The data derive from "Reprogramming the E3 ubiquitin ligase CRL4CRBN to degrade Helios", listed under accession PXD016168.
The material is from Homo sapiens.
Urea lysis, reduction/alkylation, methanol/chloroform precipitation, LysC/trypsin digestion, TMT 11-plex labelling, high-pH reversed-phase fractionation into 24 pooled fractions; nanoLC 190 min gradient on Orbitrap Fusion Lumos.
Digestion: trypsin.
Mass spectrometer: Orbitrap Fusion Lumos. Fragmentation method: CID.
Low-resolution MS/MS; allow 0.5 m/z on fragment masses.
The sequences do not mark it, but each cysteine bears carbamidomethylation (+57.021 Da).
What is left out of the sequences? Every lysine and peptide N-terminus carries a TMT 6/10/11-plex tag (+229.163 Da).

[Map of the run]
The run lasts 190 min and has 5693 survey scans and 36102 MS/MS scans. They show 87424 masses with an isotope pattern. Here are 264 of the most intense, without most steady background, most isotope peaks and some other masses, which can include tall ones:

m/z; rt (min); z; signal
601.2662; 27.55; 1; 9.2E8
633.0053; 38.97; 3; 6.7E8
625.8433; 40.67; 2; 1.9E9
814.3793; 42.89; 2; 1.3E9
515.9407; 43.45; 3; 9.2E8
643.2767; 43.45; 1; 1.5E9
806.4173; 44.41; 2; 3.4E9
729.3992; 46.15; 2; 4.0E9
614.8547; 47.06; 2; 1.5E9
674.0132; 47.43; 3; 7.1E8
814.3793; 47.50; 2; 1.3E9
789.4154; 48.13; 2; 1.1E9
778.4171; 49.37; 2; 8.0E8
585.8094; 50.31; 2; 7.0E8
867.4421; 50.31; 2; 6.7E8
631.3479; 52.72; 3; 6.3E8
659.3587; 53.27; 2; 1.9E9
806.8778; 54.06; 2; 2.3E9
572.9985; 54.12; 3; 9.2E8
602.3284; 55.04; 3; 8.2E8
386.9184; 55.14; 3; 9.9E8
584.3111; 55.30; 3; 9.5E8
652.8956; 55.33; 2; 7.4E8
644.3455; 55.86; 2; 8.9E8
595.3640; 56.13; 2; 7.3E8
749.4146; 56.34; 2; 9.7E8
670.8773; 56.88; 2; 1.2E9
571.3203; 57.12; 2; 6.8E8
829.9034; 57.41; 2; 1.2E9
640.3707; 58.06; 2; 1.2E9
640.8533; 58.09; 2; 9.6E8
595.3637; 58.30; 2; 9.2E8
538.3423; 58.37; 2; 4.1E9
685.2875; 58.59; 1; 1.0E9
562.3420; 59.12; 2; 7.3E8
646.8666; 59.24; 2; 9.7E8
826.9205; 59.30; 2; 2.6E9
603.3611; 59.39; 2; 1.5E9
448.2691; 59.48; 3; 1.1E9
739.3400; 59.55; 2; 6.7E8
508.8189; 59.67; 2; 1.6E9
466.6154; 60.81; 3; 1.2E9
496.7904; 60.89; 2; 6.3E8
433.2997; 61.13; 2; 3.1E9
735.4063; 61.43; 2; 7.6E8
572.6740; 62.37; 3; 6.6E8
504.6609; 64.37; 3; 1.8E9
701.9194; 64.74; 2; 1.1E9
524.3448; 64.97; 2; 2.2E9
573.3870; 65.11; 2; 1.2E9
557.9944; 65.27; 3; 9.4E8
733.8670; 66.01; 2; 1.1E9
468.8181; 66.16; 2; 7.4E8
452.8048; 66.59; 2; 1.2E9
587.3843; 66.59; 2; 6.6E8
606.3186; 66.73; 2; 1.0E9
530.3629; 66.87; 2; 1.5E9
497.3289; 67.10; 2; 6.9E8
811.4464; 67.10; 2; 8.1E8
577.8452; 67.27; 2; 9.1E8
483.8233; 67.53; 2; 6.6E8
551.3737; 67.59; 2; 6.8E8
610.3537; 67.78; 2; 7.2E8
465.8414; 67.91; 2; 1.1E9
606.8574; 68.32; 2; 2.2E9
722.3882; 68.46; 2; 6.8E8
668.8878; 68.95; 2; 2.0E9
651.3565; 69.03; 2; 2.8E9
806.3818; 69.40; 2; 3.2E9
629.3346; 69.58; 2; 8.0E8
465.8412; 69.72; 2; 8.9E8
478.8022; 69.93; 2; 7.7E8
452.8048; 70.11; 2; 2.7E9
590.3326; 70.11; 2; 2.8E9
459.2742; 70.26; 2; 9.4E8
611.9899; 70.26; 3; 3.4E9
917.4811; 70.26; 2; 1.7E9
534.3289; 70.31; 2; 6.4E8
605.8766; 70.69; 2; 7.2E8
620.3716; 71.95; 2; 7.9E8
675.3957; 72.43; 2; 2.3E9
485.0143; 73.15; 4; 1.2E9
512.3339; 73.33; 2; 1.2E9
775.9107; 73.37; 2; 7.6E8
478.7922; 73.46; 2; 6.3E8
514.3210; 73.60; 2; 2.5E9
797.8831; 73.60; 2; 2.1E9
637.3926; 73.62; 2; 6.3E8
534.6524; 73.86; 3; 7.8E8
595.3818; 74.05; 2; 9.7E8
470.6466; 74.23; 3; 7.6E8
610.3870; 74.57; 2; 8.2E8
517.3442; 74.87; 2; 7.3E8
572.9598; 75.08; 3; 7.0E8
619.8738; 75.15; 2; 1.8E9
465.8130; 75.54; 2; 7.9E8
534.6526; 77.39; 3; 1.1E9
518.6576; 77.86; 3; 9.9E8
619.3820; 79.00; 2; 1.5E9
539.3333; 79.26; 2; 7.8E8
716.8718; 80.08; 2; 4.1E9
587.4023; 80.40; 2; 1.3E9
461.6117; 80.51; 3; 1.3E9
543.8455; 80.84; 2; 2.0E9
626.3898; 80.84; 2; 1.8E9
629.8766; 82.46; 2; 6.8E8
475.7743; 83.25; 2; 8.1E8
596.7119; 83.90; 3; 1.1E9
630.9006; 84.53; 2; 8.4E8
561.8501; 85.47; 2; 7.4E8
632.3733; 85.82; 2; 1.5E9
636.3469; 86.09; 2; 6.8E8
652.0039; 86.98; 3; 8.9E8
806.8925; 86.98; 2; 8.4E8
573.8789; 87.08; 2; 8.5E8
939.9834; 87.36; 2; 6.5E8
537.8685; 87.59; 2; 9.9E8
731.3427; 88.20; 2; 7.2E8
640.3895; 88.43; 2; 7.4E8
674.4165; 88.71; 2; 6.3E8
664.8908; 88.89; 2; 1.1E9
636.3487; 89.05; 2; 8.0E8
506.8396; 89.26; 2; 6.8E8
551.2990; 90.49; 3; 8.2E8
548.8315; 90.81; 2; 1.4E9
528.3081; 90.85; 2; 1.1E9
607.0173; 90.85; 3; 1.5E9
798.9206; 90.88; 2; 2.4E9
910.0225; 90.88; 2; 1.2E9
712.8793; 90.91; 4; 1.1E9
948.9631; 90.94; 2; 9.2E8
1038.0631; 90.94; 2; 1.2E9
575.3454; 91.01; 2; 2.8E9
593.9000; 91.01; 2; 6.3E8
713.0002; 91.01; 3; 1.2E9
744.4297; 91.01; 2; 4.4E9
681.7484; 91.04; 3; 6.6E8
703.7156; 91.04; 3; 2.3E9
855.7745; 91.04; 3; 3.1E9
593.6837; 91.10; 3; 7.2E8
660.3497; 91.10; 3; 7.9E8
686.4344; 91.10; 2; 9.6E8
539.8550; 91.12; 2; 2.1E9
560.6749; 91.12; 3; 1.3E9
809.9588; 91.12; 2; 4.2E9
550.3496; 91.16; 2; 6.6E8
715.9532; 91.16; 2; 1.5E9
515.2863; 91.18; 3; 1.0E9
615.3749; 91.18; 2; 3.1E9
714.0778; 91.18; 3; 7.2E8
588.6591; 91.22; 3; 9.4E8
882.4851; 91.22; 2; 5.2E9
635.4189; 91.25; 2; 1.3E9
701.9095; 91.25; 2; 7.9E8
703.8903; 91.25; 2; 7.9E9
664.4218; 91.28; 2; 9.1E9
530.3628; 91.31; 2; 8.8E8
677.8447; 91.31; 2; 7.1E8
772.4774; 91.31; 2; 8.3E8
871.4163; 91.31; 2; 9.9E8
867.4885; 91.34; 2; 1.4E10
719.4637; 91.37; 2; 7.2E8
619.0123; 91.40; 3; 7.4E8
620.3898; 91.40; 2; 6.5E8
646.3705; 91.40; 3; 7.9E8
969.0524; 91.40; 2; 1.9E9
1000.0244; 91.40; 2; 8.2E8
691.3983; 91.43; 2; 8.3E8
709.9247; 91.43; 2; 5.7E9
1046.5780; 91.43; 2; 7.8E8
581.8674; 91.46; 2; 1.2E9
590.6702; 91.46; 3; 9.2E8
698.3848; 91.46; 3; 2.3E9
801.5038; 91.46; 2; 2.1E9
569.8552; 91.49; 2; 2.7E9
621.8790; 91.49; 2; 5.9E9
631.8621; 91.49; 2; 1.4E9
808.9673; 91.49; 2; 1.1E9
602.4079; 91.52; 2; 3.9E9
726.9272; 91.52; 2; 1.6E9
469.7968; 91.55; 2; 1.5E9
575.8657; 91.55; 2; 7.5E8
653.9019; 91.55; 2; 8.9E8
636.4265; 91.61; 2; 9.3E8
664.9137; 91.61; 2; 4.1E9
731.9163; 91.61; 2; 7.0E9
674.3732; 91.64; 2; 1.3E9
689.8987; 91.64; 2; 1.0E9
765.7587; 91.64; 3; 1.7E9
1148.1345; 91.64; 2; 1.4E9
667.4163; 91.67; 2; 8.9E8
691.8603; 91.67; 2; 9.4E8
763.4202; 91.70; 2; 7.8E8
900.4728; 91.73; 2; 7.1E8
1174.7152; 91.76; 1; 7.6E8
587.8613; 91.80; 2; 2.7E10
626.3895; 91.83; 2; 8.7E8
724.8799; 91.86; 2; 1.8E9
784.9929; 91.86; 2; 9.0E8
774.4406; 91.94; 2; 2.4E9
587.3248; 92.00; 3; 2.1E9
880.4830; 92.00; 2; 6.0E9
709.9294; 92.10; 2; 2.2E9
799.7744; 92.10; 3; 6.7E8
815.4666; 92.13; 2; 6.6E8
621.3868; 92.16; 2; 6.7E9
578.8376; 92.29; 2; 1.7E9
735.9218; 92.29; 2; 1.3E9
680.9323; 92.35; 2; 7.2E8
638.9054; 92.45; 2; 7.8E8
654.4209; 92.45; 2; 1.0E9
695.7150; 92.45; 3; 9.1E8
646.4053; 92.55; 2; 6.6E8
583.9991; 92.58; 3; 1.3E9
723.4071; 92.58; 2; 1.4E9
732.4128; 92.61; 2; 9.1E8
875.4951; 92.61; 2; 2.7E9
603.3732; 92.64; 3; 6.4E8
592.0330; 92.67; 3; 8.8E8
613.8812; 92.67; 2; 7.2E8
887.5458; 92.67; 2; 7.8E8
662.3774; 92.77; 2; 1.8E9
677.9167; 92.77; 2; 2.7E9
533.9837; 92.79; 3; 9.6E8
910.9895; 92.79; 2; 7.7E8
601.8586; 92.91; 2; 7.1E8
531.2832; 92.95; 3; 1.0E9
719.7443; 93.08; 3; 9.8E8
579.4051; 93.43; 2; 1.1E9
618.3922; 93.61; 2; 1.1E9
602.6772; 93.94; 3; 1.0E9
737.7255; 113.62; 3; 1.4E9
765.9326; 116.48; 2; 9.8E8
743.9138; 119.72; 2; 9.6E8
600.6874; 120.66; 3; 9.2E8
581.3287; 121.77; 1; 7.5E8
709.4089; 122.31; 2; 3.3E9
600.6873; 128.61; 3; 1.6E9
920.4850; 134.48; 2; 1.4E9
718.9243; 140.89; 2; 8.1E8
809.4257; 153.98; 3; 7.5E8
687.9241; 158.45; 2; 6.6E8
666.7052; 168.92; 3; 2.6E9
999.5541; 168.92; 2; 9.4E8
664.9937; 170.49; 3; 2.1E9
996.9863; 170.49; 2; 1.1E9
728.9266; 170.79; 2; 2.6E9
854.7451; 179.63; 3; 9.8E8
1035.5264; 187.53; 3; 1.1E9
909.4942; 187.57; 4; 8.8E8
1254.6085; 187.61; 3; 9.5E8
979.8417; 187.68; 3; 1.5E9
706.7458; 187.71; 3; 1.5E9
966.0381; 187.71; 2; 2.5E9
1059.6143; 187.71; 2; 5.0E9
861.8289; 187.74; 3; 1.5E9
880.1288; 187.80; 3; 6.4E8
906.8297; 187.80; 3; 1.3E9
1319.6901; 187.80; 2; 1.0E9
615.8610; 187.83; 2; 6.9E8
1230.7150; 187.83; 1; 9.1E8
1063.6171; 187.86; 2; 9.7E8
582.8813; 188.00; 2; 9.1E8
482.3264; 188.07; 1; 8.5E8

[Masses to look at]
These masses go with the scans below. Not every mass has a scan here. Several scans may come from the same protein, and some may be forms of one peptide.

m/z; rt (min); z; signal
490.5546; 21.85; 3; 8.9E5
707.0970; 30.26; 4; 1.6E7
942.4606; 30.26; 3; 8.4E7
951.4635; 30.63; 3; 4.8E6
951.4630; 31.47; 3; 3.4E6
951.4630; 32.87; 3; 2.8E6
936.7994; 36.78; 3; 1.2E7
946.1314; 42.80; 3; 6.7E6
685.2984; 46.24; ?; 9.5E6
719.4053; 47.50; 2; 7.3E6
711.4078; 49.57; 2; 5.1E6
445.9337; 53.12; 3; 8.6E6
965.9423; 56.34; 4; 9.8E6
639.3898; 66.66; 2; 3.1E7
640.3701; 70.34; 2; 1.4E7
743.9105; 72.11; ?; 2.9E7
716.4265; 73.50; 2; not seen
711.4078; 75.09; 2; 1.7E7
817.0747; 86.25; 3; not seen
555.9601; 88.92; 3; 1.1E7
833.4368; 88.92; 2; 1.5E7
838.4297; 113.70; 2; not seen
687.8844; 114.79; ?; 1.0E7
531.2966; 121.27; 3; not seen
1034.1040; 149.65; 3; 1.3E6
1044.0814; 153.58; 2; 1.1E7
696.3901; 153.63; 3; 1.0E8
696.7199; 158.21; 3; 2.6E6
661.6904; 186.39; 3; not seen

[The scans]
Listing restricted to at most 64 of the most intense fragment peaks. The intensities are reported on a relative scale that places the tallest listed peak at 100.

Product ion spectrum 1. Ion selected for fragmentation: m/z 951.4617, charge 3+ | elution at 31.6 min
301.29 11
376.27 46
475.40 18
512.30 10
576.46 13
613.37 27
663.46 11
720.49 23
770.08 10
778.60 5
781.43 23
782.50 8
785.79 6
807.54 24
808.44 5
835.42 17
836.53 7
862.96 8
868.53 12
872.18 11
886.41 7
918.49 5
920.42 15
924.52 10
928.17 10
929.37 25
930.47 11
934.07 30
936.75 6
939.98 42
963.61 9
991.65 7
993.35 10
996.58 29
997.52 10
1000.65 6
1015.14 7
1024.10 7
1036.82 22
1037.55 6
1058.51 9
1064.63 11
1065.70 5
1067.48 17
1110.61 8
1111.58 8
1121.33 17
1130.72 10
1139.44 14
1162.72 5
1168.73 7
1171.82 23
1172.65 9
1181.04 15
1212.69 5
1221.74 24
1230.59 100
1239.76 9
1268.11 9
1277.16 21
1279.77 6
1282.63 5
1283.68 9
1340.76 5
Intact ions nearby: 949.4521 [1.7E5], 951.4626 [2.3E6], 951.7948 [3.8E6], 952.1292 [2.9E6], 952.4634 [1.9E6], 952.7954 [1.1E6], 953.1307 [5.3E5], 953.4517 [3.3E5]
Peptide call: APNTPASGANGDGSM[Oxidation]SQTQS[Formyl]GSTVK
Confidence in the match: toss-up, 55%
Close rivals: APNTPASGANGDGSM[Oxidation]S[Formyl]QTQSGSTVK, long shot, 15%; APNTPASGANGDGSM[Oxidation]SQT[Formyl]QSGSTVK, long shot, 15%
Localization is not certain.
Source protein: Protease 1 (P15636, Achromobacter lyticus), a common contaminant
Labelled peaks (first sequence): 301.29 -> b1; 376.27 -> y1; 475.40 -> y2; 512.30 -> b3; 576.46 -> y3; 613.37 -> b4; 663.46 -> y4; 720.49 -> y5; 778.60 -> b15-H2O²⁺; 781.43 -> b6; 782.50 -> b6 M+1; 785.79 -> y13²⁺; 862.96 -> y15-H2O²⁺; 868.53 -> b7; 872.18 -> y15²⁺; 929.37 -> y16²⁺; 963.61 -> y7; 993.35 -> y18²⁺; 996.58 -> b9; 997.52 -> b9 M+1; 1000.65 -> b19-H2O²⁺; 1036.82 -> y19²⁺; 1064.63 -> y8; 1065.70 -> y8 M+1; 1110.61 -> b10; 1279.77 -> y10; 1282.63 -> b12

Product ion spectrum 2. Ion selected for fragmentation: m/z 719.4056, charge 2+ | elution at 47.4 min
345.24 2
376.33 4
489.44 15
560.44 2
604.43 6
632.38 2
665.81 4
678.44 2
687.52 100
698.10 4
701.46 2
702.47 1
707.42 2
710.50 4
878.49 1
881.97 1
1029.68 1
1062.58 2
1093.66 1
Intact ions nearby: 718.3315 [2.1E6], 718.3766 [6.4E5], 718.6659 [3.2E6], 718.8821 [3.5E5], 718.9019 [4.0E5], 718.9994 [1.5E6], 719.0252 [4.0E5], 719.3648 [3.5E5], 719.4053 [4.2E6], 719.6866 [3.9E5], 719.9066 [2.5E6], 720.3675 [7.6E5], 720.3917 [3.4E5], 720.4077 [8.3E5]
Peptide call: DTGEM[Oxidation]VALK
Confidence in the match: near certain, 99%
Source protein: Cyclin-dependent kinase 13 (CDK13, Q14004)
Labelled peaks: 345.24 -> b1; 376.33 -> y1; 489.44 -> y2; 560.44 -> y3; 604.43 -> a4; 632.38 -> b4; 710.50 -> parent-H2O²⁺; 878.49 -> b6; 1062.58 -> b8

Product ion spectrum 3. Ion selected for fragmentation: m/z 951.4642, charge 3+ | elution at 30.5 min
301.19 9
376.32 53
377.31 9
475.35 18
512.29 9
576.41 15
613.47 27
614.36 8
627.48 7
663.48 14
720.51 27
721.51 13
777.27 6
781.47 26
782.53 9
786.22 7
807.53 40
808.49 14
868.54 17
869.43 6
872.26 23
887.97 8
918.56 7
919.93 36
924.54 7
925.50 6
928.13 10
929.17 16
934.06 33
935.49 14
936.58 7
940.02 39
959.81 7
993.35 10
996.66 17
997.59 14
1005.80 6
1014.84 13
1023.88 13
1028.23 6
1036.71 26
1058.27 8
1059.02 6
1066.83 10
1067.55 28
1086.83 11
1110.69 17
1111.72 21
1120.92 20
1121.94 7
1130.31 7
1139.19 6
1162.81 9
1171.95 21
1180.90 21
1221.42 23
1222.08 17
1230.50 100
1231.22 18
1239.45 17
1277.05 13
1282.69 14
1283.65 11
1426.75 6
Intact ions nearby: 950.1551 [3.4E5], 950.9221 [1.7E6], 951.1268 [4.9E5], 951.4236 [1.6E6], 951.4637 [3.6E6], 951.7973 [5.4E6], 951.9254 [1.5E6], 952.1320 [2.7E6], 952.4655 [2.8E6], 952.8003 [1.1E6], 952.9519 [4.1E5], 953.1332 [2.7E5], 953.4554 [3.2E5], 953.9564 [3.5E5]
Peptide call: APNTPASGANGDGSM[Oxidation]S[Formyl]QTQSGSTVK
Confidence in the match: toss-up, 55%
Close rivals: APNTPASGANGDGS[Formyl]M[Oxidation]SQTQSGSTVK, long shot, 25%; APNTPASGANGDGSM[Oxidation]SQT[Formyl]QSGSTVK, long shot, 5%
Localization is not certain.
Source protein: Protease 1 (P15636, Achromobacter lyticus), a common contaminant
Labelled peaks (first sequence): 301.19 -> b1; 376.32 -> y1; 377.31 -> y1 M+1; 475.35 -> y2; 512.29 -> b3; 576.41 -> y3; 613.47 -> b4; 614.36 -> b4 M+1; 663.48 -> y4; 720.51 -> y5; 721.51 -> y5 M+1; 781.47 -> b6; 782.53 -> b6 M+1; 786.22 -> y13²⁺; 807.53 -> y6; 808.49 -> y6 M+1; 868.54 -> b7; 869.43 -> b7 M+1; 872.26 -> y15²⁺; 918.56 -> y7-NH3; 919.93 -> y16-H2O²⁺; 929.17 -> y16²⁺; 935.49 -> y7; 936.58 -> y7 M+1; 959.81 -> b18²⁺; 993.35 -> y18²⁺; 996.66 -> b9; 1023.88 -> b19²⁺; 1036.71 -> y8 or y19²⁺; 1058.27 -> b20-H2O²⁺; 1110.69 -> b10; 1111.72 -> y21-H2O²⁺; 1120.92 -> y21²⁺; 1139.19 -> b22²⁺; 1230.50 -> b24-H2O²⁺; 1239.45 -> b24²⁺; 1277.05 -> y24²⁺; 1282.69 -> b12; 1283.65 -> b12 M+1

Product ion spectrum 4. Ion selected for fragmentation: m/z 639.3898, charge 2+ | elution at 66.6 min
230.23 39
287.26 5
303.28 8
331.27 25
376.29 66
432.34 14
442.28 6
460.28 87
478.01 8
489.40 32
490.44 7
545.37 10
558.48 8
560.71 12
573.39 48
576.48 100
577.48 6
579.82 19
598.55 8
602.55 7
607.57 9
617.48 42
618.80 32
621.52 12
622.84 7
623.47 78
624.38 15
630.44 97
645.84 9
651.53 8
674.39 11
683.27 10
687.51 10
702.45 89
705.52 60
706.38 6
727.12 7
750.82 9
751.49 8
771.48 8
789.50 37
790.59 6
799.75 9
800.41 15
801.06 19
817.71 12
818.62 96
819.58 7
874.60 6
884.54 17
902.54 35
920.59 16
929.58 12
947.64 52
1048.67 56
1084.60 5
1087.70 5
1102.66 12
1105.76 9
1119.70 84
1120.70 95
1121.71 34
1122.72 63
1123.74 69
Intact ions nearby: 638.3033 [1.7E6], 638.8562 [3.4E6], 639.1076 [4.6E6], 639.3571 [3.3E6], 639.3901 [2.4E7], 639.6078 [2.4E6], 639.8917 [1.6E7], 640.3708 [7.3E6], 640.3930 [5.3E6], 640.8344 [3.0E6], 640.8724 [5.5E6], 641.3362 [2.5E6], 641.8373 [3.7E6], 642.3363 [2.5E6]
Peptide call: TELESLK
Confidence in the match: near certain, 99%
Source protein: Golgin subfamily A member 4 (GOLGA4, Q13439)
Labelled peaks: 303.28 -> a1; 331.27 -> b1; 376.29 -> y1; 432.34 -> a2; 442.28 -> b2-H2O; 460.28 -> b2; 489.40 -> y2; 490.44 -> y2 M+1; 545.37 -> a3; 558.48 -> y3-H2O; 573.39 -> b3; 576.48 -> y3; 577.48 -> y3 M+1; 630.44 -> parent-H2O²⁺; 687.51 -> y4-H2O; 702.45 -> b4; 705.52 -> y4; 706.38 -> y4 M+1; 771.48 -> b5-H2O; 789.50 -> b5; 790.59 -> b5 M+1; 818.62 -> y5; 819.58 -> y5 M+1; 874.60 -> a6; 884.54 -> b6-H2O; 902.54 -> b6; 929.58 -> y6-H2O; 947.64 -> y6

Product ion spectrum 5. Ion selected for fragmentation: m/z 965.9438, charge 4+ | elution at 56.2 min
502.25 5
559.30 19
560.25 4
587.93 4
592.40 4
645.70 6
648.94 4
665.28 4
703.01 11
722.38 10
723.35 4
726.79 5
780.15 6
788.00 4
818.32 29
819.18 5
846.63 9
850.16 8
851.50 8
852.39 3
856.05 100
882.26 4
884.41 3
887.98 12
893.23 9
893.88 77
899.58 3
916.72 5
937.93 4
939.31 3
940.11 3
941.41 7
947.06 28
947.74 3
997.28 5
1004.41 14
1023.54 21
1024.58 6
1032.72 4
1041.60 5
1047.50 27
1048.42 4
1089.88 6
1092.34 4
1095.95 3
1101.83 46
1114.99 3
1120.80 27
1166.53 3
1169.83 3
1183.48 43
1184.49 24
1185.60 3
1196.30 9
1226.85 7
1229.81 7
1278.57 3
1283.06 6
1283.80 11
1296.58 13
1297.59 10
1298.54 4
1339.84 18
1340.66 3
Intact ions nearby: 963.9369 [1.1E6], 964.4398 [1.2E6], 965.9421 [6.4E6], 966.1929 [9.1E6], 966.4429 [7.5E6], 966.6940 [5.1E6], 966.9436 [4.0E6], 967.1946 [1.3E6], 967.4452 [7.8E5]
Peptide call: KDKDDDGGEDDDANCNLICGDEYGPETR
Confidence in the match: near certain, 99%
Source protein: ATP-dependent RNA helicase A (DHX9, Q08211)
Labelled peaks: 502.25 -> y4; 559.30 -> y5; 560.25 -> y5 M+1; 587.93 -> b4²⁺; 703.01 -> b6²⁺; 722.38 -> y6; 723.35 -> y6 M+1; 818.32 -> b16³⁺; 851.50 -> y7; 852.39 -> y7 M+1; 856.05 -> b17³⁺; 893.88 -> b18³⁺; 899.58 -> y15²⁺; 947.06 -> b19³⁺; 1004.41 -> b21³⁺; 1023.54 -> y9; 1024.58 -> y9 M+1; 1047.50 -> b22³⁺; 1101.83 -> b23³⁺; 1120.80 -> b24³⁺; 1183.48 -> y10; 1184.49 -> y10 M+1; 1278.57 -> y11-H2O; 1296.58 -> y11; 1297.59 -> y11 M+1; 1339.84 -> b18²⁺

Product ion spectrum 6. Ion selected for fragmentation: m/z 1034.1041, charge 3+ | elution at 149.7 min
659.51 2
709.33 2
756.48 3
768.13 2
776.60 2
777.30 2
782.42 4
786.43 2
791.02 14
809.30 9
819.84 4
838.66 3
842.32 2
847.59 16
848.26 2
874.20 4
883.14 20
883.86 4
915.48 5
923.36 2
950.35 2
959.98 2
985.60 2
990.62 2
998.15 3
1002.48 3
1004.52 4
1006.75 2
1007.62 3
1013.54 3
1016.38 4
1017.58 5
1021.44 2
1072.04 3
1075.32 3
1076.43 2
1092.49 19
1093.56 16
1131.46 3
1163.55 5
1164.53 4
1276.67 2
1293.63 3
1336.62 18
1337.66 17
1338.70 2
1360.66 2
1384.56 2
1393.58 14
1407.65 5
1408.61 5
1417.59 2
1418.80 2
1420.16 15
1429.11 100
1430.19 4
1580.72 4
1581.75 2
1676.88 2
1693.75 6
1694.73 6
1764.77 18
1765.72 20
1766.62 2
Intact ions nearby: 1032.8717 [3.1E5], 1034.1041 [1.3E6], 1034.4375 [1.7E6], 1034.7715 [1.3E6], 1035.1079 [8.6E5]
Peptide call: DM[Oxidation]YMESEGGDGYLAPENGYLM[Oxidation]EAAPE
Confidence in the match: toss-up, 55%
Close rivals: DMYM[Oxidation]ESEGGDGYLAPENGYLM[Oxidation]EAAPE, long shot, 35%
Localization is not certain.
Source protein: U1 small nuclear ribonucleoprotein 70 kDa (SNRNP70, P08621)
Labelled peaks (first sequence): 786.43 -> b4; 791.02 -> b12²⁺; 847.59 -> b13²⁺; 883.14 -> b14²⁺; 915.48 -> b5; 1002.48 -> b6; 1092.49 -> y10-H2O; 1093.56 -> y10-H2O M+1; 1131.46 -> b7; 1336.62 -> y12; 1337.66 -> y12 M+1; 1407.65 -> y13; 1408.61 -> y13 M+1; 1417.59 -> b11; 1580.72 -> b12; 1581.75 -> b12 M+1; 1693.75 -> b13; 1694.73 -> b13 M+1; 1764.77 -> b14; 1765.72 -> b14 M+1

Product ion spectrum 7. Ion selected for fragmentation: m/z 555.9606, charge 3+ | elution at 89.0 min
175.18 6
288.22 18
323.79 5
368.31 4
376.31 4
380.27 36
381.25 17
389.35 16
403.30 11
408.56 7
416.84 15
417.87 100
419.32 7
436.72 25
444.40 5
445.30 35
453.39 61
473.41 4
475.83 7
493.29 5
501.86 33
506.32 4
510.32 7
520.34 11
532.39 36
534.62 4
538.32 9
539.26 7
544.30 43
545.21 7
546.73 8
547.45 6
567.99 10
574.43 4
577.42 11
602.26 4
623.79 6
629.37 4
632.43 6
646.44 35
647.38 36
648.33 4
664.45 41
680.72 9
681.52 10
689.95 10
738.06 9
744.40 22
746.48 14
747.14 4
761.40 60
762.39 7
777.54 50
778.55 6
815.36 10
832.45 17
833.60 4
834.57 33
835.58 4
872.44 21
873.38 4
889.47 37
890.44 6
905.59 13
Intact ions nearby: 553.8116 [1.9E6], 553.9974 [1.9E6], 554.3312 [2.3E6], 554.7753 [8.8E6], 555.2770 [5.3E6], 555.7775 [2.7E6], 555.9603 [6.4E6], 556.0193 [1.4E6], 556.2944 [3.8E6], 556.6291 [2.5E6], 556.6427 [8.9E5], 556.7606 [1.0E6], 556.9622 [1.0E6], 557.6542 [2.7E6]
Peptide call: LYASLGANDEDIR
Confidence in the match: near certain, 99%
Source protein: Armadillo repeat-containing protein 8 (ARMC8, Q8IUR7)
Labelled peaks: 175.18 -> y1; 288.22 -> y2; 389.35 -> b5²⁺; 403.30 -> y3; 416.84 -> y7²⁺; 417.87 -> b6²⁺; 444.40 -> b7-H2O²⁺; 445.30 -> y8²⁺; 453.39 -> b7²⁺; 501.86 -> y9²⁺; 506.32 -> b2; 510.32 -> b8²⁺; 532.39 -> y4; 567.99 -> b9²⁺; 577.42 -> b3; 629.37 -> y5-H2O; 632.43 -> b10²⁺; 646.44 -> b4-H2O; 647.38 -> y5; 648.33 -> y5 M+1; 664.45 -> b4; 689.95 -> b11²⁺; 744.40 -> y6-NH3; 746.48 -> b12²⁺; 761.40 -> y6; 762.39 -> y6 M+1; 777.54 -> b5; 778.55 -> b5 M+1; 832.45 -> y7; 833.60 -> y7 M+1; 834.57 -> b6; 835.58 -> b6 M+1; 872.44 -> y8-NH3; 873.38 -> y8-NH3 M+1; 889.47 -> y8; 890.44 -> y8 M+1; 905.59 -> b7

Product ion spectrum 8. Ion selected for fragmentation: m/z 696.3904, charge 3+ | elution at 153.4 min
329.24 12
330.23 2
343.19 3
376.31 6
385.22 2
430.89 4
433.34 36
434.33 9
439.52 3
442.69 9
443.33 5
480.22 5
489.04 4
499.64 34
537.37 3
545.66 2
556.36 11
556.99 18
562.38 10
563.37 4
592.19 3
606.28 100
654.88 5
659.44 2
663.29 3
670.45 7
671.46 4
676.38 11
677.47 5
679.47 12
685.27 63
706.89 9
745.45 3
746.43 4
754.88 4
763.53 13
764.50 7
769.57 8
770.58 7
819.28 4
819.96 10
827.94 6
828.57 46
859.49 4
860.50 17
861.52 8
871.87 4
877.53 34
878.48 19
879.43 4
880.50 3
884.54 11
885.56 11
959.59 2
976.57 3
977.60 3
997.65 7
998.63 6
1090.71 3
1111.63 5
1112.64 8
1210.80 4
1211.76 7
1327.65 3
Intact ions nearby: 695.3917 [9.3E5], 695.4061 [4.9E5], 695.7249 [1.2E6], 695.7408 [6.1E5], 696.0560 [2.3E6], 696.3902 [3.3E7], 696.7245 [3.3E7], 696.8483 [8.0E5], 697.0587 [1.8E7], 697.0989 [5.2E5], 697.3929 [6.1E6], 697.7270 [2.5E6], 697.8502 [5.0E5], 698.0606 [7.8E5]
Peptide call: VPPFVDLNVNSNEGK
Confidence in the match: near certain, 99%
Source protein: ATP-dependent RNA helicase DDX18 (DDX18, Q9NVP1)
Labelled peaks: 329.24 -> b1; 376.31 -> y1; 433.34 -> y2; 434.33 -> y2 M+1; 489.04 -> y7²⁺; 499.64 -> b7²⁺; 556.36 -> b8²⁺; 562.38 -> y3; 563.37 -> y3 M+1; 606.28 -> b9²⁺; 659.44 -> y4-NH3; 670.45 -> b4; 676.38 -> y4; 677.47 -> y4 M+1; 706.89 -> b11²⁺; 745.45 -> y5-H2O; 746.43 -> y5-NH3; 763.53 -> y5 or b12²⁺; 769.57 -> b5; 827.94 -> b13²⁺; 859.49 -> y6-H2O; 860.50 -> y6-NH3; 861.52 -> y6-NH3 M+1; 877.53 -> y6; 878.48 -> y6 M+1; 884.54 -> b6; 976.57 -> y7; 997.65 -> b7; 998.63 -> b7 M+1; 1090.71 -> y8; 1111.63 -> b8; 1210.80 -> b9

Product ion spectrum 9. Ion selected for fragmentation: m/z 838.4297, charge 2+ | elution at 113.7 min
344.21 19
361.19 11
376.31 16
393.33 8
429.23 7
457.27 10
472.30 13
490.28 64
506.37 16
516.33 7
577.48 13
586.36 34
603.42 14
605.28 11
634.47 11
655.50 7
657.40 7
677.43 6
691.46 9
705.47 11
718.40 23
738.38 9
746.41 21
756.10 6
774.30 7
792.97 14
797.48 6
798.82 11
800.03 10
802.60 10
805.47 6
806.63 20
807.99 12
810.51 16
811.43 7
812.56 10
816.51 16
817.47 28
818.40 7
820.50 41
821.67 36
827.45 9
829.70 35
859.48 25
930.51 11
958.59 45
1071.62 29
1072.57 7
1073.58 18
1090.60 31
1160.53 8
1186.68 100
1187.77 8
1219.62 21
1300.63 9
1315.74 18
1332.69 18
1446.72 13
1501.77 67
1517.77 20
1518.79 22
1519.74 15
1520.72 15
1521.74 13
Peptide call: NLQ[Deamidated]CLVIDEADR
Confidence in the match: near certain, 99%
Source protein: ATP-dependent RNA helicase DDX18 (DDX18, Q9NVP1)
Labelled peaks: 344.21 -> b1; 361.19 -> y3; 429.23 -> a2; 457.27 -> b2; 472.30 -> y4-H2O; 490.28 -> y4; 586.36 -> b3; 605.28 -> y5; 718.40 -> y6; 746.41 -> b4; 817.47 -> y7; 818.40 -> y7 M+1; 829.70 -> parent-H2O²⁺; 859.48 -> b5; 930.51 -> y8; 958.59 -> b6; 1071.62 -> b7; 1073.58 -> y9-NH3; 1090.60 -> y9; 1186.68 -> b8; 1187.77 -> b8 M+1; 1219.62 -> y10; 1315.74 -> b9; 1332.69 -> y11; 1501.77 -> b11

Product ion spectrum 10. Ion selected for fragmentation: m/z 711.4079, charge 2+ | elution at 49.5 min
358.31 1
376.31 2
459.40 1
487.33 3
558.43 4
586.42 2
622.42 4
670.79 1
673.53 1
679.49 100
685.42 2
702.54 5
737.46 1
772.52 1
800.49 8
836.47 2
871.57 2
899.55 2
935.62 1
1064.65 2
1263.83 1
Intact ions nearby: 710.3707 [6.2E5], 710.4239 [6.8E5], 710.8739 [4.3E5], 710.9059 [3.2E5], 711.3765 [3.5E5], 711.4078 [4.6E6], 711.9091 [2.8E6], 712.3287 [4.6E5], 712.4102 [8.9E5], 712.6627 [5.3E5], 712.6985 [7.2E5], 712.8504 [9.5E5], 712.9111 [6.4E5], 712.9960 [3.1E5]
Peptide call: QEVVDVM[Oxidation]K
Confidence in the match: near certain, 99%
Source protein: Golgin subfamily A member 4 (GOLGA4, Q13439)
Labelled peaks: 376.31 -> y1; 487.33 -> b2; 558.43 -> a3; 586.42 -> b3; 622.42 -> y3; 685.42 -> b4; 702.54 -> parent-H2O²⁺; 800.49 -> b5; 899.55 -> b6

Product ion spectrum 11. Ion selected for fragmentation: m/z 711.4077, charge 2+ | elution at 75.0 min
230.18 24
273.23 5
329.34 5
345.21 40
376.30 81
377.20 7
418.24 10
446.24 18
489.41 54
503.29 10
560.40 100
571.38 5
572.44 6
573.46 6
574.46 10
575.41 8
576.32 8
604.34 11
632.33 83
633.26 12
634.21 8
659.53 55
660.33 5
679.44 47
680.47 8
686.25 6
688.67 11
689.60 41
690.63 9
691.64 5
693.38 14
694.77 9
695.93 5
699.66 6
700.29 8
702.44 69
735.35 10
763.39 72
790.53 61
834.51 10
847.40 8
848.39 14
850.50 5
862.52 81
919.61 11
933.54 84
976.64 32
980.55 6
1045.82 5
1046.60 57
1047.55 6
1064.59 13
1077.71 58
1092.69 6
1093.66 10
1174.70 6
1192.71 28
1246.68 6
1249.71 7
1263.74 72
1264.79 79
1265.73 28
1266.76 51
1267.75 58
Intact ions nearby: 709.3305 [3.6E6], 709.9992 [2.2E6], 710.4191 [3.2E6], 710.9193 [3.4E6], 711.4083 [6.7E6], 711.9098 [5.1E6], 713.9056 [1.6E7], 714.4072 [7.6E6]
Against scan 2, this peptide measures about 16.00 Da lighter. Recurring here: that scan's b1, b4, y1, y2 and y3. Shifted by that mass: scan 2's b6 to 862.52, b8 to 1046.60.
Peptide call: DTGEMVALK
Confidence in the match: near certain, 99%
Source protein: Cyclin-dependent kinase 13 (CDK13, Q14004)
Labelled peaks: 345.21 -> b1; 376.30 -> y1; 377.20 -> y1 M+1; 418.24 -> a2; 446.24 -> b2; 489.41 -> y2; 503.29 -> b3; 560.40 -> y3; 604.34 -> a4; 632.33 -> b4; 633.26 -> b4 M+1; 659.53 -> y4; 702.44 -> parent-H2O²⁺; 763.39 -> b5; 790.53 -> y5; 834.51 -> a6; 862.52 -> b6; 919.61 -> y6; 933.54 -> b7; 976.64 -> y7; 1046.60 -> b8; 1047.55 -> b8 M+1; 1077.71 -> y8

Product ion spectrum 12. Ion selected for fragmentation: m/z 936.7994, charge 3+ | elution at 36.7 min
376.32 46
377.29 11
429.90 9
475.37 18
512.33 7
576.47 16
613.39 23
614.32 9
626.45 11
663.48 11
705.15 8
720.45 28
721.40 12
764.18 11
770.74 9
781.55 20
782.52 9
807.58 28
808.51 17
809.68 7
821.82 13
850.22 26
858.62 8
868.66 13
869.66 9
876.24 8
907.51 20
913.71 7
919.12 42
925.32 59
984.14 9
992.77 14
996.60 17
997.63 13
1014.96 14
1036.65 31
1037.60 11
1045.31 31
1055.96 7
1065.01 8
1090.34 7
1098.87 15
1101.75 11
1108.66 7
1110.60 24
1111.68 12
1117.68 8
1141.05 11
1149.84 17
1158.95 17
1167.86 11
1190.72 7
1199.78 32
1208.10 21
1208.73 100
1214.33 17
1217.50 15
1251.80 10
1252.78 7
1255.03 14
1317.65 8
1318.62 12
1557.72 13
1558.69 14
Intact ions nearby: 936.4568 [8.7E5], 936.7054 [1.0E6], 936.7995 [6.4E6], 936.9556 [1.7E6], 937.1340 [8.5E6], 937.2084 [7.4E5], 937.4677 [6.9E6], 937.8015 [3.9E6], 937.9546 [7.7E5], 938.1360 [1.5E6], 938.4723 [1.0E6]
Peptide call: APNTPASGANGDGSMSQTQSGSTVK
Confidence in the match: near certain, 99%
Source protein: Protease 1 (P15636, Achromobacter lyticus), a common contaminant
Labelled peaks: 376.32 -> y1; 377.29 -> y1 M+1; 475.37 -> y2; 512.33 -> b3; 576.47 -> y3; 613.39 -> b4; 614.32 -> b4 M+1; 626.45 -> y10²⁺; 663.48 -> y4; 705.15 -> b14-H2O²⁺; 720.45 -> y5; 721.40 -> y5 M+1; 764.18 -> y13²⁺; 781.55 -> b6; 782.52 -> b6 M+1; 807.58 -> y6; 808.51 -> y6 M+1; 821.82 -> y14²⁺; 850.22 -> y15²⁺; 868.66 -> b7; 869.66 -> b7 M+1; 996.60 -> b9; 997.63 -> b9 M+1; 1014.96 -> y19²⁺; 1036.65 -> y8; 1037.60 -> y8 M+1; 1045.31 -> b20²⁺; 1098.87 -> y21²⁺; 1110.60 -> b10; 1111.68 -> b10 M+1; 1167.86 -> b23²⁺; 1208.10 -> b24-H2O²⁺; 1251.80 -> y10; 1252.78 -> y10 M+1; 1255.03 -> y24²⁺; 1557.72 -> b15; 1558.69 -> b15 M+1

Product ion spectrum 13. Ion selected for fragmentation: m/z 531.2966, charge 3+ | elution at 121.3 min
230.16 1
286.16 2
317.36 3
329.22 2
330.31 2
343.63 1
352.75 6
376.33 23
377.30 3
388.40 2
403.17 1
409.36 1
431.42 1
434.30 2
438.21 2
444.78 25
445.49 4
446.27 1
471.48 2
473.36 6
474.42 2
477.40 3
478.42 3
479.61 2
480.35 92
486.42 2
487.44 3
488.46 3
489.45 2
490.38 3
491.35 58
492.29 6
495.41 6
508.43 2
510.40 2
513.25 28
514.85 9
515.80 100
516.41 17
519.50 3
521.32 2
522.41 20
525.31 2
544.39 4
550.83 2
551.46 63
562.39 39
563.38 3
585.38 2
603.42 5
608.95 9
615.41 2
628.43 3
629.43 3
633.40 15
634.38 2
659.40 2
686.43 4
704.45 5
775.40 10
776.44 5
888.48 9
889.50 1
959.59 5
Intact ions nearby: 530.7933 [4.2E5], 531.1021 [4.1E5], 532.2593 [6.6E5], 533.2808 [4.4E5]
Peptide call: MADDLLAAADK
Confidence in the match: near certain, 99%
Source protein: Speckle-type POZ protein (SPOP, O43791)
Labelled peaks: 317.36 -> y4²⁺; 352.75 -> y5²⁺; 376.33 -> y1; 377.30 -> y1 M+1; 388.40 -> b5²⁺; 444.78 -> b6²⁺; 473.36 -> y2-H2O; 474.42 -> y2-H2O M+1; 480.35 -> b7²⁺; 491.35 -> y2; 492.29 -> y2 M+1; 515.80 -> b8²⁺; 544.39 -> y3-H2O; 551.46 -> b9²⁺; 562.39 -> y3; 563.38 -> y3 M+1; 608.95 -> b10²⁺; 633.40 -> y4; 686.43 -> y5-H2O; 704.45 -> y5; 775.40 -> b5; 776.44 -> b5 M+1; 888.48 -> b6; 889.50 -> b6 M+1; 959.59 -> b7

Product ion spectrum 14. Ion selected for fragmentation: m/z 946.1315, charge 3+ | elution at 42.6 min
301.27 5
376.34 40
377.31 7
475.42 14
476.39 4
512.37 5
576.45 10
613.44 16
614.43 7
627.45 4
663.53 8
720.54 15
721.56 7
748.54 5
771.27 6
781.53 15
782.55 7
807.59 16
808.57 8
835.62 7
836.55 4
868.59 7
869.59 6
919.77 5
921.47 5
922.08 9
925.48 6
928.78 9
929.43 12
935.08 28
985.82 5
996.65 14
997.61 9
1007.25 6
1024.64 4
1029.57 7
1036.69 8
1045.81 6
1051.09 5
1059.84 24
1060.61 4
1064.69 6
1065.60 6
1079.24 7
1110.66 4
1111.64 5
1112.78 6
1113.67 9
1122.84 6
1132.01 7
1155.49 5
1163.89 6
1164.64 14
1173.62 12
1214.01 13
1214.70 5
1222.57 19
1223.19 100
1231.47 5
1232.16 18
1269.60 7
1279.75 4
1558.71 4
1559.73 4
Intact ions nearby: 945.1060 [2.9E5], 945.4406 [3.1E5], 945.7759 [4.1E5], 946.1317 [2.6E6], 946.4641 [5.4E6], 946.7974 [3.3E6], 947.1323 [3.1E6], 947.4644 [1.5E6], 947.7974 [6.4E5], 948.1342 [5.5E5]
Against scan 12, this peptide measures about 28.00 Da heavier. The peaks in common include that scan's b10, y1, y2, y3, y4, y5, y6 and y8. Moved by the same mass, divided by the ion's charge: that scan's y10 to 1279.75, y14²⁺ to 835.62, y21²⁺ to 1112.78.
Peptide call: APNTPASGANGDGSMS[Formyl]QTQSGSTVK
Confidence in the match: likely, 65%
Close rivals: APNTPASGANGDGS[Formyl]MSQTQSGSTVK, long shot, 20%
Localization is not certain.
Source protein: Protease 1 (P15636, Achromobacter lyticus), a common contaminant
Labelled peaks (first sequence): 301.27 -> b1; 376.34 -> y1; 377.31 -> y1 M+1; 475.42 -> y2; 476.39 -> y2 M+1; 512.37 -> b3; 576.45 -> y3; 613.44 -> b4; 614.43 -> b4 M+1; 663.53 -> y4; 720.54 -> y5; 721.56 -> y5 M+1; 781.53 -> b6; 782.55 -> b6 M+1; 807.59 -> y6; 808.57 -> y6 M+1; 835.62 -> y14²⁺; 868.59 -> b7; 925.48 -> b8; 996.65 -> b9; 997.61 -> b9 M+1; 1036.69 -> y8; 1110.66 -> b10; 1112.78 -> y21²⁺; 1164.64 -> y9; 1279.75 -> y10

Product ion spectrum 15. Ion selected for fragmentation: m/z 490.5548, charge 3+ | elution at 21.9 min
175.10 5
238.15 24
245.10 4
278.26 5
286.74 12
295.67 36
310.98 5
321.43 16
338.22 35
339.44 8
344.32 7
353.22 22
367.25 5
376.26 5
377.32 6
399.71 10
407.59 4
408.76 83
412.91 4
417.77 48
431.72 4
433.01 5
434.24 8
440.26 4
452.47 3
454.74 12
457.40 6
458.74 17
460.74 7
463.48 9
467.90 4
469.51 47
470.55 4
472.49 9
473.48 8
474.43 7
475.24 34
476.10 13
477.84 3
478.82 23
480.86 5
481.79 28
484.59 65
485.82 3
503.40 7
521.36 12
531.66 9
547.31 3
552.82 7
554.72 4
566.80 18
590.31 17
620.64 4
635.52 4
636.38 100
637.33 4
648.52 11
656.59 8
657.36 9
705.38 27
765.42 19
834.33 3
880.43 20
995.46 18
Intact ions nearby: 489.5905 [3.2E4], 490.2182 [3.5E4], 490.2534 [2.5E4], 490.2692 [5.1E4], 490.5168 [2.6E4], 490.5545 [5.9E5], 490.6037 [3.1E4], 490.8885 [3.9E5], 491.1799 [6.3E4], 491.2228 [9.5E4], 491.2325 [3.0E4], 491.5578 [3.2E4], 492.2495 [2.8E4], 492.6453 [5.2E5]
Peptide call: FGSDEDDHYR
Confidence in the match: near certain, 99%
Source protein: Probable E3 ubiquitin-protein ligase HECTD4 (HECTD4, Q9Y4D8)
Labelled peaks: 175.10 -> y1; 238.15 -> y3²⁺; 295.67 -> y4²⁺; 338.22 -> y2; 353.22 -> y5²⁺; 377.32 -> b1; 408.76 -> y6-H2O²⁺; 417.77 -> y6²⁺; 431.72 -> b6-H2O²⁺; 434.24 -> b2; 475.24 -> y3; 476.10 -> y3 M+1; 484.59 -> parent-H2O³⁺; 503.40 -> b3-H2O; 521.36 -> b3; 547.31 -> y9²⁺; 566.80 -> b8²⁺; 590.31 -> y4; 636.38 -> b4; 637.33 -> b4 M+1; 648.52 -> b9²⁺; 705.38 -> y5; 765.42 -> b5; 834.33 -> y6; 880.43 -> b6; 995.46 -> b7

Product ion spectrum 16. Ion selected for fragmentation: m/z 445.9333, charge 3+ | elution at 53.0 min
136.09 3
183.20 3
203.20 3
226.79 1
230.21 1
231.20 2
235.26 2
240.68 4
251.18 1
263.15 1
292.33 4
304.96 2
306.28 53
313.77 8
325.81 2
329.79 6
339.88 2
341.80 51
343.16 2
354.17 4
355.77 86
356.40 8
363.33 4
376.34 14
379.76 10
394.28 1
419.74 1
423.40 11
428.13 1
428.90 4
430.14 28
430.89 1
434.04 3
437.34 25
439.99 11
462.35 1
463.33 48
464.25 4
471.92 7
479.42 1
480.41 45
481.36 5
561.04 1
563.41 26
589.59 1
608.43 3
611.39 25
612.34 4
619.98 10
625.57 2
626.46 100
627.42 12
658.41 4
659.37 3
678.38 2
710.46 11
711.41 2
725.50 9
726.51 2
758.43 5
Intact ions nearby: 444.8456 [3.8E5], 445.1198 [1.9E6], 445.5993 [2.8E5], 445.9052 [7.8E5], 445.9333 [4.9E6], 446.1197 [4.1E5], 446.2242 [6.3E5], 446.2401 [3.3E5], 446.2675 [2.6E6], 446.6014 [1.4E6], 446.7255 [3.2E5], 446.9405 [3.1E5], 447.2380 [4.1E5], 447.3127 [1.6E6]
Peptide call: IHMVYSK
Confidence in the match: near certain, 99%
Source protein: U1 small nuclear ribonucleoprotein 70 kDa (SNRNP70, P08621)
Labelled peaks: 136.09 -> immonium Y; 240.68 -> b2²⁺; 306.28 -> b3²⁺; 313.77 -> y3²⁺; 355.77 -> b4²⁺; 363.33 -> y4²⁺; 376.34 -> y1; 437.34 -> b5²⁺; 439.99 -> parent-H2O³⁺; 463.33 -> y2; 464.25 -> y2 M+1; 480.41 -> b2; 481.36 -> b2 M+1; 608.43 -> y3-H2O; 611.39 -> b3; 612.34 -> b3 M+1; 626.46 -> y3; 627.42 -> y3 M+1; 710.46 -> b4; 711.41 -> b4 M+1; 725.50 -> y4; 726.51 -> y4 M+1

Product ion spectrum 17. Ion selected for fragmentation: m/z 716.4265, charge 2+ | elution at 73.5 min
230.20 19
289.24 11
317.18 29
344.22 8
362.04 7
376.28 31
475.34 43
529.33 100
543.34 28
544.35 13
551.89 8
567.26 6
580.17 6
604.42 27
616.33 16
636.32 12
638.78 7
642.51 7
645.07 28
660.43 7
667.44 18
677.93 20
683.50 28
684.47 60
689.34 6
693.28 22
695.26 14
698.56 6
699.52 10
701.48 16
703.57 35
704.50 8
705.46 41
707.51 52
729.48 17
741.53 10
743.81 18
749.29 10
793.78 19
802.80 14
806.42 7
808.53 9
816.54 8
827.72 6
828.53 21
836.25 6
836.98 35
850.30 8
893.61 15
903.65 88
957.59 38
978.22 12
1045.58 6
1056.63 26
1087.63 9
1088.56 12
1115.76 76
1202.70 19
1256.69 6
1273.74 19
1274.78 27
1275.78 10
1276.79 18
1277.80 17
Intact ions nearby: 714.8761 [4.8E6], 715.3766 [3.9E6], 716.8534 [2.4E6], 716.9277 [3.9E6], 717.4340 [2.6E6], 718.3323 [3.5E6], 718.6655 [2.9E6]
Peptide call: SPDSIVEVK
Confidence in the match: near certain, 99%
Source protein: Partitioning defective 6 homolog alpha (PARD6A, Q9NPB6)
Labelled peaks: 289.24 -> a1; 317.18 -> b1; 376.28 -> y1; 475.34 -> y2; 529.33 -> b3; 604.42 -> y3; 616.33 -> b4; 701.48 -> a5; 703.57 -> y4; 704.50 -> y4 M+1; 707.51 -> parent-H2O²⁺; 729.48 -> b5; 816.54 -> y5; 828.53 -> b6; 903.65 -> y6; 957.59 -> b7; 1056.63 -> b8; 1115.76 -> y8

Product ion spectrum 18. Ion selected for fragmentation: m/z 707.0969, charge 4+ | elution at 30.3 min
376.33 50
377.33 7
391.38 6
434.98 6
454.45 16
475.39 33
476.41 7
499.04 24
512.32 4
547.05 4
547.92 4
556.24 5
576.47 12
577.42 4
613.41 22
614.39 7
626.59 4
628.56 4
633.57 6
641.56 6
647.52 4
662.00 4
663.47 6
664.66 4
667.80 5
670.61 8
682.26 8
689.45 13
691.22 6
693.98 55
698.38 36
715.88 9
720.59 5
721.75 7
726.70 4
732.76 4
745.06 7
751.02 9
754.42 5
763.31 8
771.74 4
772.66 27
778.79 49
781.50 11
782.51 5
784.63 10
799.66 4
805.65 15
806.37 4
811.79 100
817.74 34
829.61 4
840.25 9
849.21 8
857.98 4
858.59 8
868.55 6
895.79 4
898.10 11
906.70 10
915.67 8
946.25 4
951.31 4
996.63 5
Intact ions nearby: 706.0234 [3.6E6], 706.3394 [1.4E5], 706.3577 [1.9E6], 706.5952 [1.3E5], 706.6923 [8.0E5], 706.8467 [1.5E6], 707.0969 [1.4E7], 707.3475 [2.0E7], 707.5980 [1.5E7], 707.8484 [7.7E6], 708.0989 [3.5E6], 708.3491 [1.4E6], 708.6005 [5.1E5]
Compared with scan 12, the neutral mass is about 16.98 Da heavier. Recurring here: scan 12's b6, b7, b9, y1, y2, y3, y4 and y5.
Peptide call: APNTPASGAN[Deamidated]GDGSM[Oxidation]SQTQSGSTVK
Confidence in the match: very likely, 90%
Source protein: Protease 1 (P15636, Achromobacter lyticus), a common contaminant
Labelled peaks: 376.33 -> y1; 377.33 -> y1 M+1; 475.39 -> y2; 476.41 -> y2 M+1; 499.04 -> b9²⁺; 512.32 -> b3; 576.47 -> y3; 577.42 -> y3 M+1; 613.41 -> b4; 614.39 -> b4 M+1; 663.47 -> y4; 720.59 -> y5; 778.79 -> b15-H2O²⁺; 781.50 -> b6; 782.51 -> b6 M+1; 829.61 -> y14²⁺; 857.98 -> y15²⁺; 868.55 -> b7; 906.70 -> y16-H2O²⁺; 915.67 -> y16²⁺; 996.63 -> b9

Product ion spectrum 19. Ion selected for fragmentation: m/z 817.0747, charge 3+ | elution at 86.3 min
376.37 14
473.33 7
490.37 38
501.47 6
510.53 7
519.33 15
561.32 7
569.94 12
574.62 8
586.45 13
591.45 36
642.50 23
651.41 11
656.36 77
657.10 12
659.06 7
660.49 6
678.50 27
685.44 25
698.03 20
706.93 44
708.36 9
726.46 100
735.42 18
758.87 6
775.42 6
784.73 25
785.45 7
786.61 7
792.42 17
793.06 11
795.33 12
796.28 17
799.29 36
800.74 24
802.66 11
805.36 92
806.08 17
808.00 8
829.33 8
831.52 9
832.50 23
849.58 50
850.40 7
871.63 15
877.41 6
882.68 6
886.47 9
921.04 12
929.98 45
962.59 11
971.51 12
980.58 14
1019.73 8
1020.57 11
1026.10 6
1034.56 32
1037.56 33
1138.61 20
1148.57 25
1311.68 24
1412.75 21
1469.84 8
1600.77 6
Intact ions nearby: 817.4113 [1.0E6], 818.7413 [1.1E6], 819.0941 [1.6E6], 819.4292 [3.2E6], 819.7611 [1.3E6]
Peptide call: EVQVEGYNYTGMGNSTNK
Confidence in the match: near certain, 99%
Source protein: ATP-dependent RNA helicase A (DHX9, Q08211)
Labelled peaks: 376.37 -> y1; 473.33 -> y2-NH3; 490.37 -> y2; 519.33 -> y8²⁺; 569.94 -> y9²⁺; 586.45 -> b3; 591.45 -> y3; 642.50 -> y10-H2O²⁺; 651.41 -> y10²⁺; 656.36 -> b9²⁺; 660.49 -> y4-H2O; 678.50 -> y4; 685.44 -> b4; 698.03 -> b10-H2O²⁺; 706.93 -> b10²⁺; 708.36 -> y11²⁺; 726.46 -> b11-H2O²⁺; 735.42 -> b11²⁺; 775.42 -> y5-NH3; 792.42 -> y5; 800.74 -> b12²⁺; 829.33 -> b13²⁺; 831.52 -> y6-H2O; 832.50 -> y6-NH3; 849.58 -> y6; 850.40 -> y6 M+1; 871.63 -> b6; 877.41 -> b14-H2O²⁺; 886.47 -> b14²⁺; 921.04 -> b15-H2O²⁺; 929.98 -> b15²⁺; 962.59 -> y7-H2O; 971.51 -> b16-H2O²⁺; 980.58 -> y7; 1020.57 -> y8-NH3; 1034.56 -> b7; 1037.56 -> y8; 1138.61 -> y9; 1148.57 -> b8; 1311.68 -> b9; 1412.75 -> b10; 1469.84 -> b11; 1600.77 -> b12

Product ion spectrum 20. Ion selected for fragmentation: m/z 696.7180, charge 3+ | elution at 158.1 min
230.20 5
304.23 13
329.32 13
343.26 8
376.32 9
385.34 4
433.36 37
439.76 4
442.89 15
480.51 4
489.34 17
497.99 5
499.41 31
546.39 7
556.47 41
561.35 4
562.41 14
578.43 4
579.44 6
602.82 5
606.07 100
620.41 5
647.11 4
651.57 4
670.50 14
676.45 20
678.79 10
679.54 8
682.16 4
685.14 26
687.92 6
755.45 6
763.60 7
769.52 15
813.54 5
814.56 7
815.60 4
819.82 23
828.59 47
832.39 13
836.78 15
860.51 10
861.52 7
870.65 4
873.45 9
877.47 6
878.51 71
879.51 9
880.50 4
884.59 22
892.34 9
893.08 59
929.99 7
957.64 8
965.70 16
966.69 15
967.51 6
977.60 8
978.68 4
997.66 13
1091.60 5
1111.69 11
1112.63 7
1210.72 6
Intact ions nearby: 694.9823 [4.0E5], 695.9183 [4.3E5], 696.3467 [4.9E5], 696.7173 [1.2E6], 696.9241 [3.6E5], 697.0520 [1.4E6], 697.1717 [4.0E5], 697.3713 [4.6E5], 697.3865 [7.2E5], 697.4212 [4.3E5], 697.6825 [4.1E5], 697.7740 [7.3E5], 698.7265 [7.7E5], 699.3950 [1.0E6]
Relative to scan 8, the neutral mass is about 0.98 Da heavier. Shared peaks include scan 8's b8²⁺, b9, b9²⁺, y1, y2, y3, y4 and y7²⁺.
Peptide call: VPPFVDLNVN[Deamidated]SNEGK
Confidence in the match: very likely, 95%
Source protein: ATP-dependent RNA helicase DDX18 (DDX18, Q9NVP1)
Labelled peaks: 329.32 -> b1; 376.32 -> y1; 433.36 -> y2; 439.76 -> y6²⁺; 442.89 -> b6²⁺; 489.34 -> y7²⁺; 499.41 -> b7²⁺; 546.39 -> y8²⁺; 556.47 -> b8²⁺; 562.41 -> y3; 602.82 -> y9²⁺; 606.07 -> b9²⁺; 670.50 -> b4; 676.45 -> y4; 763.60 -> y5; 769.52 -> b5; 828.59 -> b13²⁺; 832.39 -> y13²⁺; 860.51 -> y6-H2O; 878.51 -> y6; 879.51 -> y6 M+1; 884.59 -> b6; 977.60 -> y7; 978.68 -> y7 M+1; 997.66 -> b7; 1091.60 -> y8; 1111.69 -> b8; 1112.63 -> b8 M+1; 1210.72 -> b9

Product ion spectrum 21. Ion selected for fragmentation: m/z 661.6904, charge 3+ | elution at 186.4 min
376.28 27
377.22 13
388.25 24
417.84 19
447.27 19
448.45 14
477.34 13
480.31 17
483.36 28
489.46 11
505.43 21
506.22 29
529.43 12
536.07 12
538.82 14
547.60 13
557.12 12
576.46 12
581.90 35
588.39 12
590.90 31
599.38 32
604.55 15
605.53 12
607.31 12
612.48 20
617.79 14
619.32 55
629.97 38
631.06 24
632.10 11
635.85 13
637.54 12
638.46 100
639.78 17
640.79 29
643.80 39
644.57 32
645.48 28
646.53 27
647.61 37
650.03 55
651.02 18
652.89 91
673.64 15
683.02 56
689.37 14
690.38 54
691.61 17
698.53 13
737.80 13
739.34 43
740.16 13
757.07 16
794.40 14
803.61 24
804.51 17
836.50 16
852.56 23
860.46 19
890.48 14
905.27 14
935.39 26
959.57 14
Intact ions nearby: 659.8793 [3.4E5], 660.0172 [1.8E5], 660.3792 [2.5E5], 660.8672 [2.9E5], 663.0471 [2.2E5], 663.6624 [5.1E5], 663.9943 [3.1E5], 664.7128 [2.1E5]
Peptide call: SSSFTLLQSLAIEDSR
Confidence in the match: near certain, 99%
Source protein: Probable E3 ubiquitin-protein ligase HECTD4 (HECTD4, Q9Y4D8)
Labelled peaks: 376.28 -> a2; 506.22 -> y4; 547.60 -> b8²⁺; 581.90 -> b9-H2O²⁺; 590.90 -> b9²⁺; 619.32 -> y5; 638.46 -> b4; 647.61 -> b10²⁺; 673.64 -> y12²⁺; 683.02 -> b11²⁺; 690.38 -> y6; 739.34 -> b5 or b12²⁺; 803.61 -> y7; 852.56 -> b6; 890.48 -> y8; 905.27 -> b15²⁺

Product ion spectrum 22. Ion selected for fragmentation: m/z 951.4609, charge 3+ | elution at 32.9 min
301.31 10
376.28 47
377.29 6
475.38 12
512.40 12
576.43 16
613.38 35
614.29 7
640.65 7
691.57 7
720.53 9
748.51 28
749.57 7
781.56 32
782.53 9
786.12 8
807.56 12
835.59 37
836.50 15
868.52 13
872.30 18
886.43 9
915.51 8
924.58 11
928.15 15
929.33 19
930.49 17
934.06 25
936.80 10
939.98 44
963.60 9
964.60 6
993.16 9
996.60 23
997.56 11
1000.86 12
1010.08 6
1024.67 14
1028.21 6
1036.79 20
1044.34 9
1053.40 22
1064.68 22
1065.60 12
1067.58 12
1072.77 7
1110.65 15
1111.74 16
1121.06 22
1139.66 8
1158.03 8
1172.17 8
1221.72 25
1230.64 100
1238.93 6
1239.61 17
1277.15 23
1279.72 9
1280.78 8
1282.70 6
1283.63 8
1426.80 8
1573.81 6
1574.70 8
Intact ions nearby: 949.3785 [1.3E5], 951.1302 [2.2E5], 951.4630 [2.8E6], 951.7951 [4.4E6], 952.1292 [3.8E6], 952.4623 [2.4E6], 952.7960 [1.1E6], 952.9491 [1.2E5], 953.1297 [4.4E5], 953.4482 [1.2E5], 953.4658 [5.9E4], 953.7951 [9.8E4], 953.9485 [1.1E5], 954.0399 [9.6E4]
Against scan 18, the neutral mass is about 27.00 Da heavier. Shared peaks include scan 18's b3, b4, b6, b7, b9, y1, y2 and y3. Moved by the same mass, divided by the ion's charge: that scan's y16²⁺ to 929.33.
Peptide call: APNTPASGANGDGSM[Oxidation]SQTQSGS[Formyl]TVK
Confidence in the match: likely, 80%
Close rivals: APNTPASGANGDGSM[Oxidation]SQTQSGST[Formyl]VK, long shot, 5%
Localization is not certain.
Source protein: Protease 1 (P15636, Achromobacter lyticus), a common contaminant
Labelled peaks (first sequence): 301.31 -> b1; 376.28 -> y1; 377.29 -> y1 M+1; 475.38 -> y2; 512.40 -> b3; 576.43 -> y3; 613.38 -> b4; 614.29 -> b4 M+1; 640.65 -> y10²⁺; 691.57 -> y4; 748.51 -> y5; 749.57 -> y5 M+1; 781.56 -> b6; 782.53 -> b6 M+1; 786.12 -> y13²⁺; 835.59 -> y6; 836.50 -> y6 M+1; 868.52 -> b7; 872.30 -> y15²⁺; 929.33 -> y16²⁺; 963.60 -> y7; 993.16 -> y18²⁺; 996.60 -> b9; 997.56 -> b9 M+1; 1036.79 -> y19²⁺; 1053.40 -> b20²⁺; 1064.68 -> y8; 1065.60 -> y8 M+1; 1072.77 -> b21-H2O²⁺; 1110.65 -> b10; 1111.74 -> y21-H2O²⁺; 1279.72 -> y10; 1280.78 -> y10 M+1; 1282.70 -> b12; 1426.80 -> y11; 1573.81 -> b15

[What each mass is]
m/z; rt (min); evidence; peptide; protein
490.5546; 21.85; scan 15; FGSDEDDHYR; HECTD4
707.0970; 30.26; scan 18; APNTPASGAN[Deamidated]GDGSM[Oxidation]SQTQSGSTVK; Protease 1 (P15636) of Achromobacter lyticus, a contaminant
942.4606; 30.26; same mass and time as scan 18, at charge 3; APNTPASGAN[Deamidated]GDGSM[Oxidation]SQTQSGSTVK; Protease 1 (P15636) of Achromobacter lyticus, a contaminant
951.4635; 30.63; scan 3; APNTPASGANGDGSM[Oxidation]S[Formyl]QTQSGSTVK (site uncertain); Protease 1 (P15636) of Achromobacter lyticus, a contaminant
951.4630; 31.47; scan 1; APNTPASGANGDGSM[Oxidation]SQTQS[Formyl]GSTVK (site uncertain); Protease 1 (P15636) of Achromobacter lyticus, a contaminant
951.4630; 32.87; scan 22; APNTPASGANGDGSM[Oxidation]SQTQSGS[Formyl]TVK (site uncertain); Protease 1 (P15636) of Achromobacter lyticus, a contaminant
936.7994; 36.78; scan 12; APNTPASGANGDGSMSQTQSGSTVK; Protease 1 (P15636) of Achromobacter lyticus, a contaminant
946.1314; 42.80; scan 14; APNTPASGANGDGSMS[Formyl]QTQSGSTVK (site uncertain); Protease 1 (P15636) of Achromobacter lyticus, a contaminant
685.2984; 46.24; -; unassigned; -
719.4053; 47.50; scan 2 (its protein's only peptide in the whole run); DTGEM[Oxidation]VALK; CDK13 (rests on one peptide)
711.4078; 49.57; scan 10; QEVVDVM[Oxidation]K; GOLGA4
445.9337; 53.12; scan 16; IHMVYSK; SNRNP70
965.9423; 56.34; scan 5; KDKDDDGGEDDDANCNLICGDEYGPETR; DHX9
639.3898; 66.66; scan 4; TELESLK; GOLGA4
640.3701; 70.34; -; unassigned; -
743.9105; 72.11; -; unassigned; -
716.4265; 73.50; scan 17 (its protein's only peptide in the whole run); SPDSIVEVK; PARD6A (rests on one peptide)
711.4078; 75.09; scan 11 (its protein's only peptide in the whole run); DTGEMVALK; CDK13 (rests on one peptide)
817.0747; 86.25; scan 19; EVQVEGYNYTGMGNSTNK; DHX9
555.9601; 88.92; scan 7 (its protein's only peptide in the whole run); LYASLGANDEDIR; ARMC8 (rests on one peptide)
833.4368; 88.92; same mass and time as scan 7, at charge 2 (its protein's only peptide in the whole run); LYASLGANDEDIR; ARMC8 (rests on one peptide)
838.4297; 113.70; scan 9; NLQ[Deamidated]CLVIDEADR; DDX18
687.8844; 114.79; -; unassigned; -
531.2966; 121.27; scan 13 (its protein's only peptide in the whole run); MADDLLAAADK; SPOP (rests on one peptide)
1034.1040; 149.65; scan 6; DM[Oxidation]YMESEGGDGYLAPENGYLM[Oxidation]EAAPE (site uncertain); SNRNP70
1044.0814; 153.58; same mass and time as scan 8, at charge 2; VPPFVDLNVNSNEGK; DDX18
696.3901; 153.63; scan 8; VPPFVDLNVNSNEGK; DDX18
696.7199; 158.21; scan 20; VPPFVDLNVN[Deamidated]SNEGK; DDX18
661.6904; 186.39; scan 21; SSSFTLLQSLAIEDSR; HECTD4

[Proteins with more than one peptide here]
- Scans 4 and 10: 2 peptides of Golgin subfamily A member 4 (GOLGA4, Q13439). These scans cover residues 464-471 and 614-620 of its 2230 residues.
- Scans 5 and 19: 2 peptides of ATP-dependent RNA helicase A (DHX9, Q08211). These scans cover residues 37-54 and 594-621 of its 1270 residues.
- Scans 6 and 16: 2 peptides of U1 small nuclear ribonucleoprotein 70 kDa (SNRNP70, P08621). These scans cover residues 132-138 and 412-437 of its 437 residues.
- Scans 8, 9 and 20: 2 peptides of ATP-dependent RNA helicase DDX18 (DDX18, Q9NVP1). These scans cover residues 326-337 and 617-631 of its 670 residues.
- Scans 15 and 21: 2 peptides of Probable E3 ubiquitin-protein ligase HECTD4 (HECTD4, Q9Y4D8). These scans cover residues 392-401 and 1137-1152 of its 3996 residues.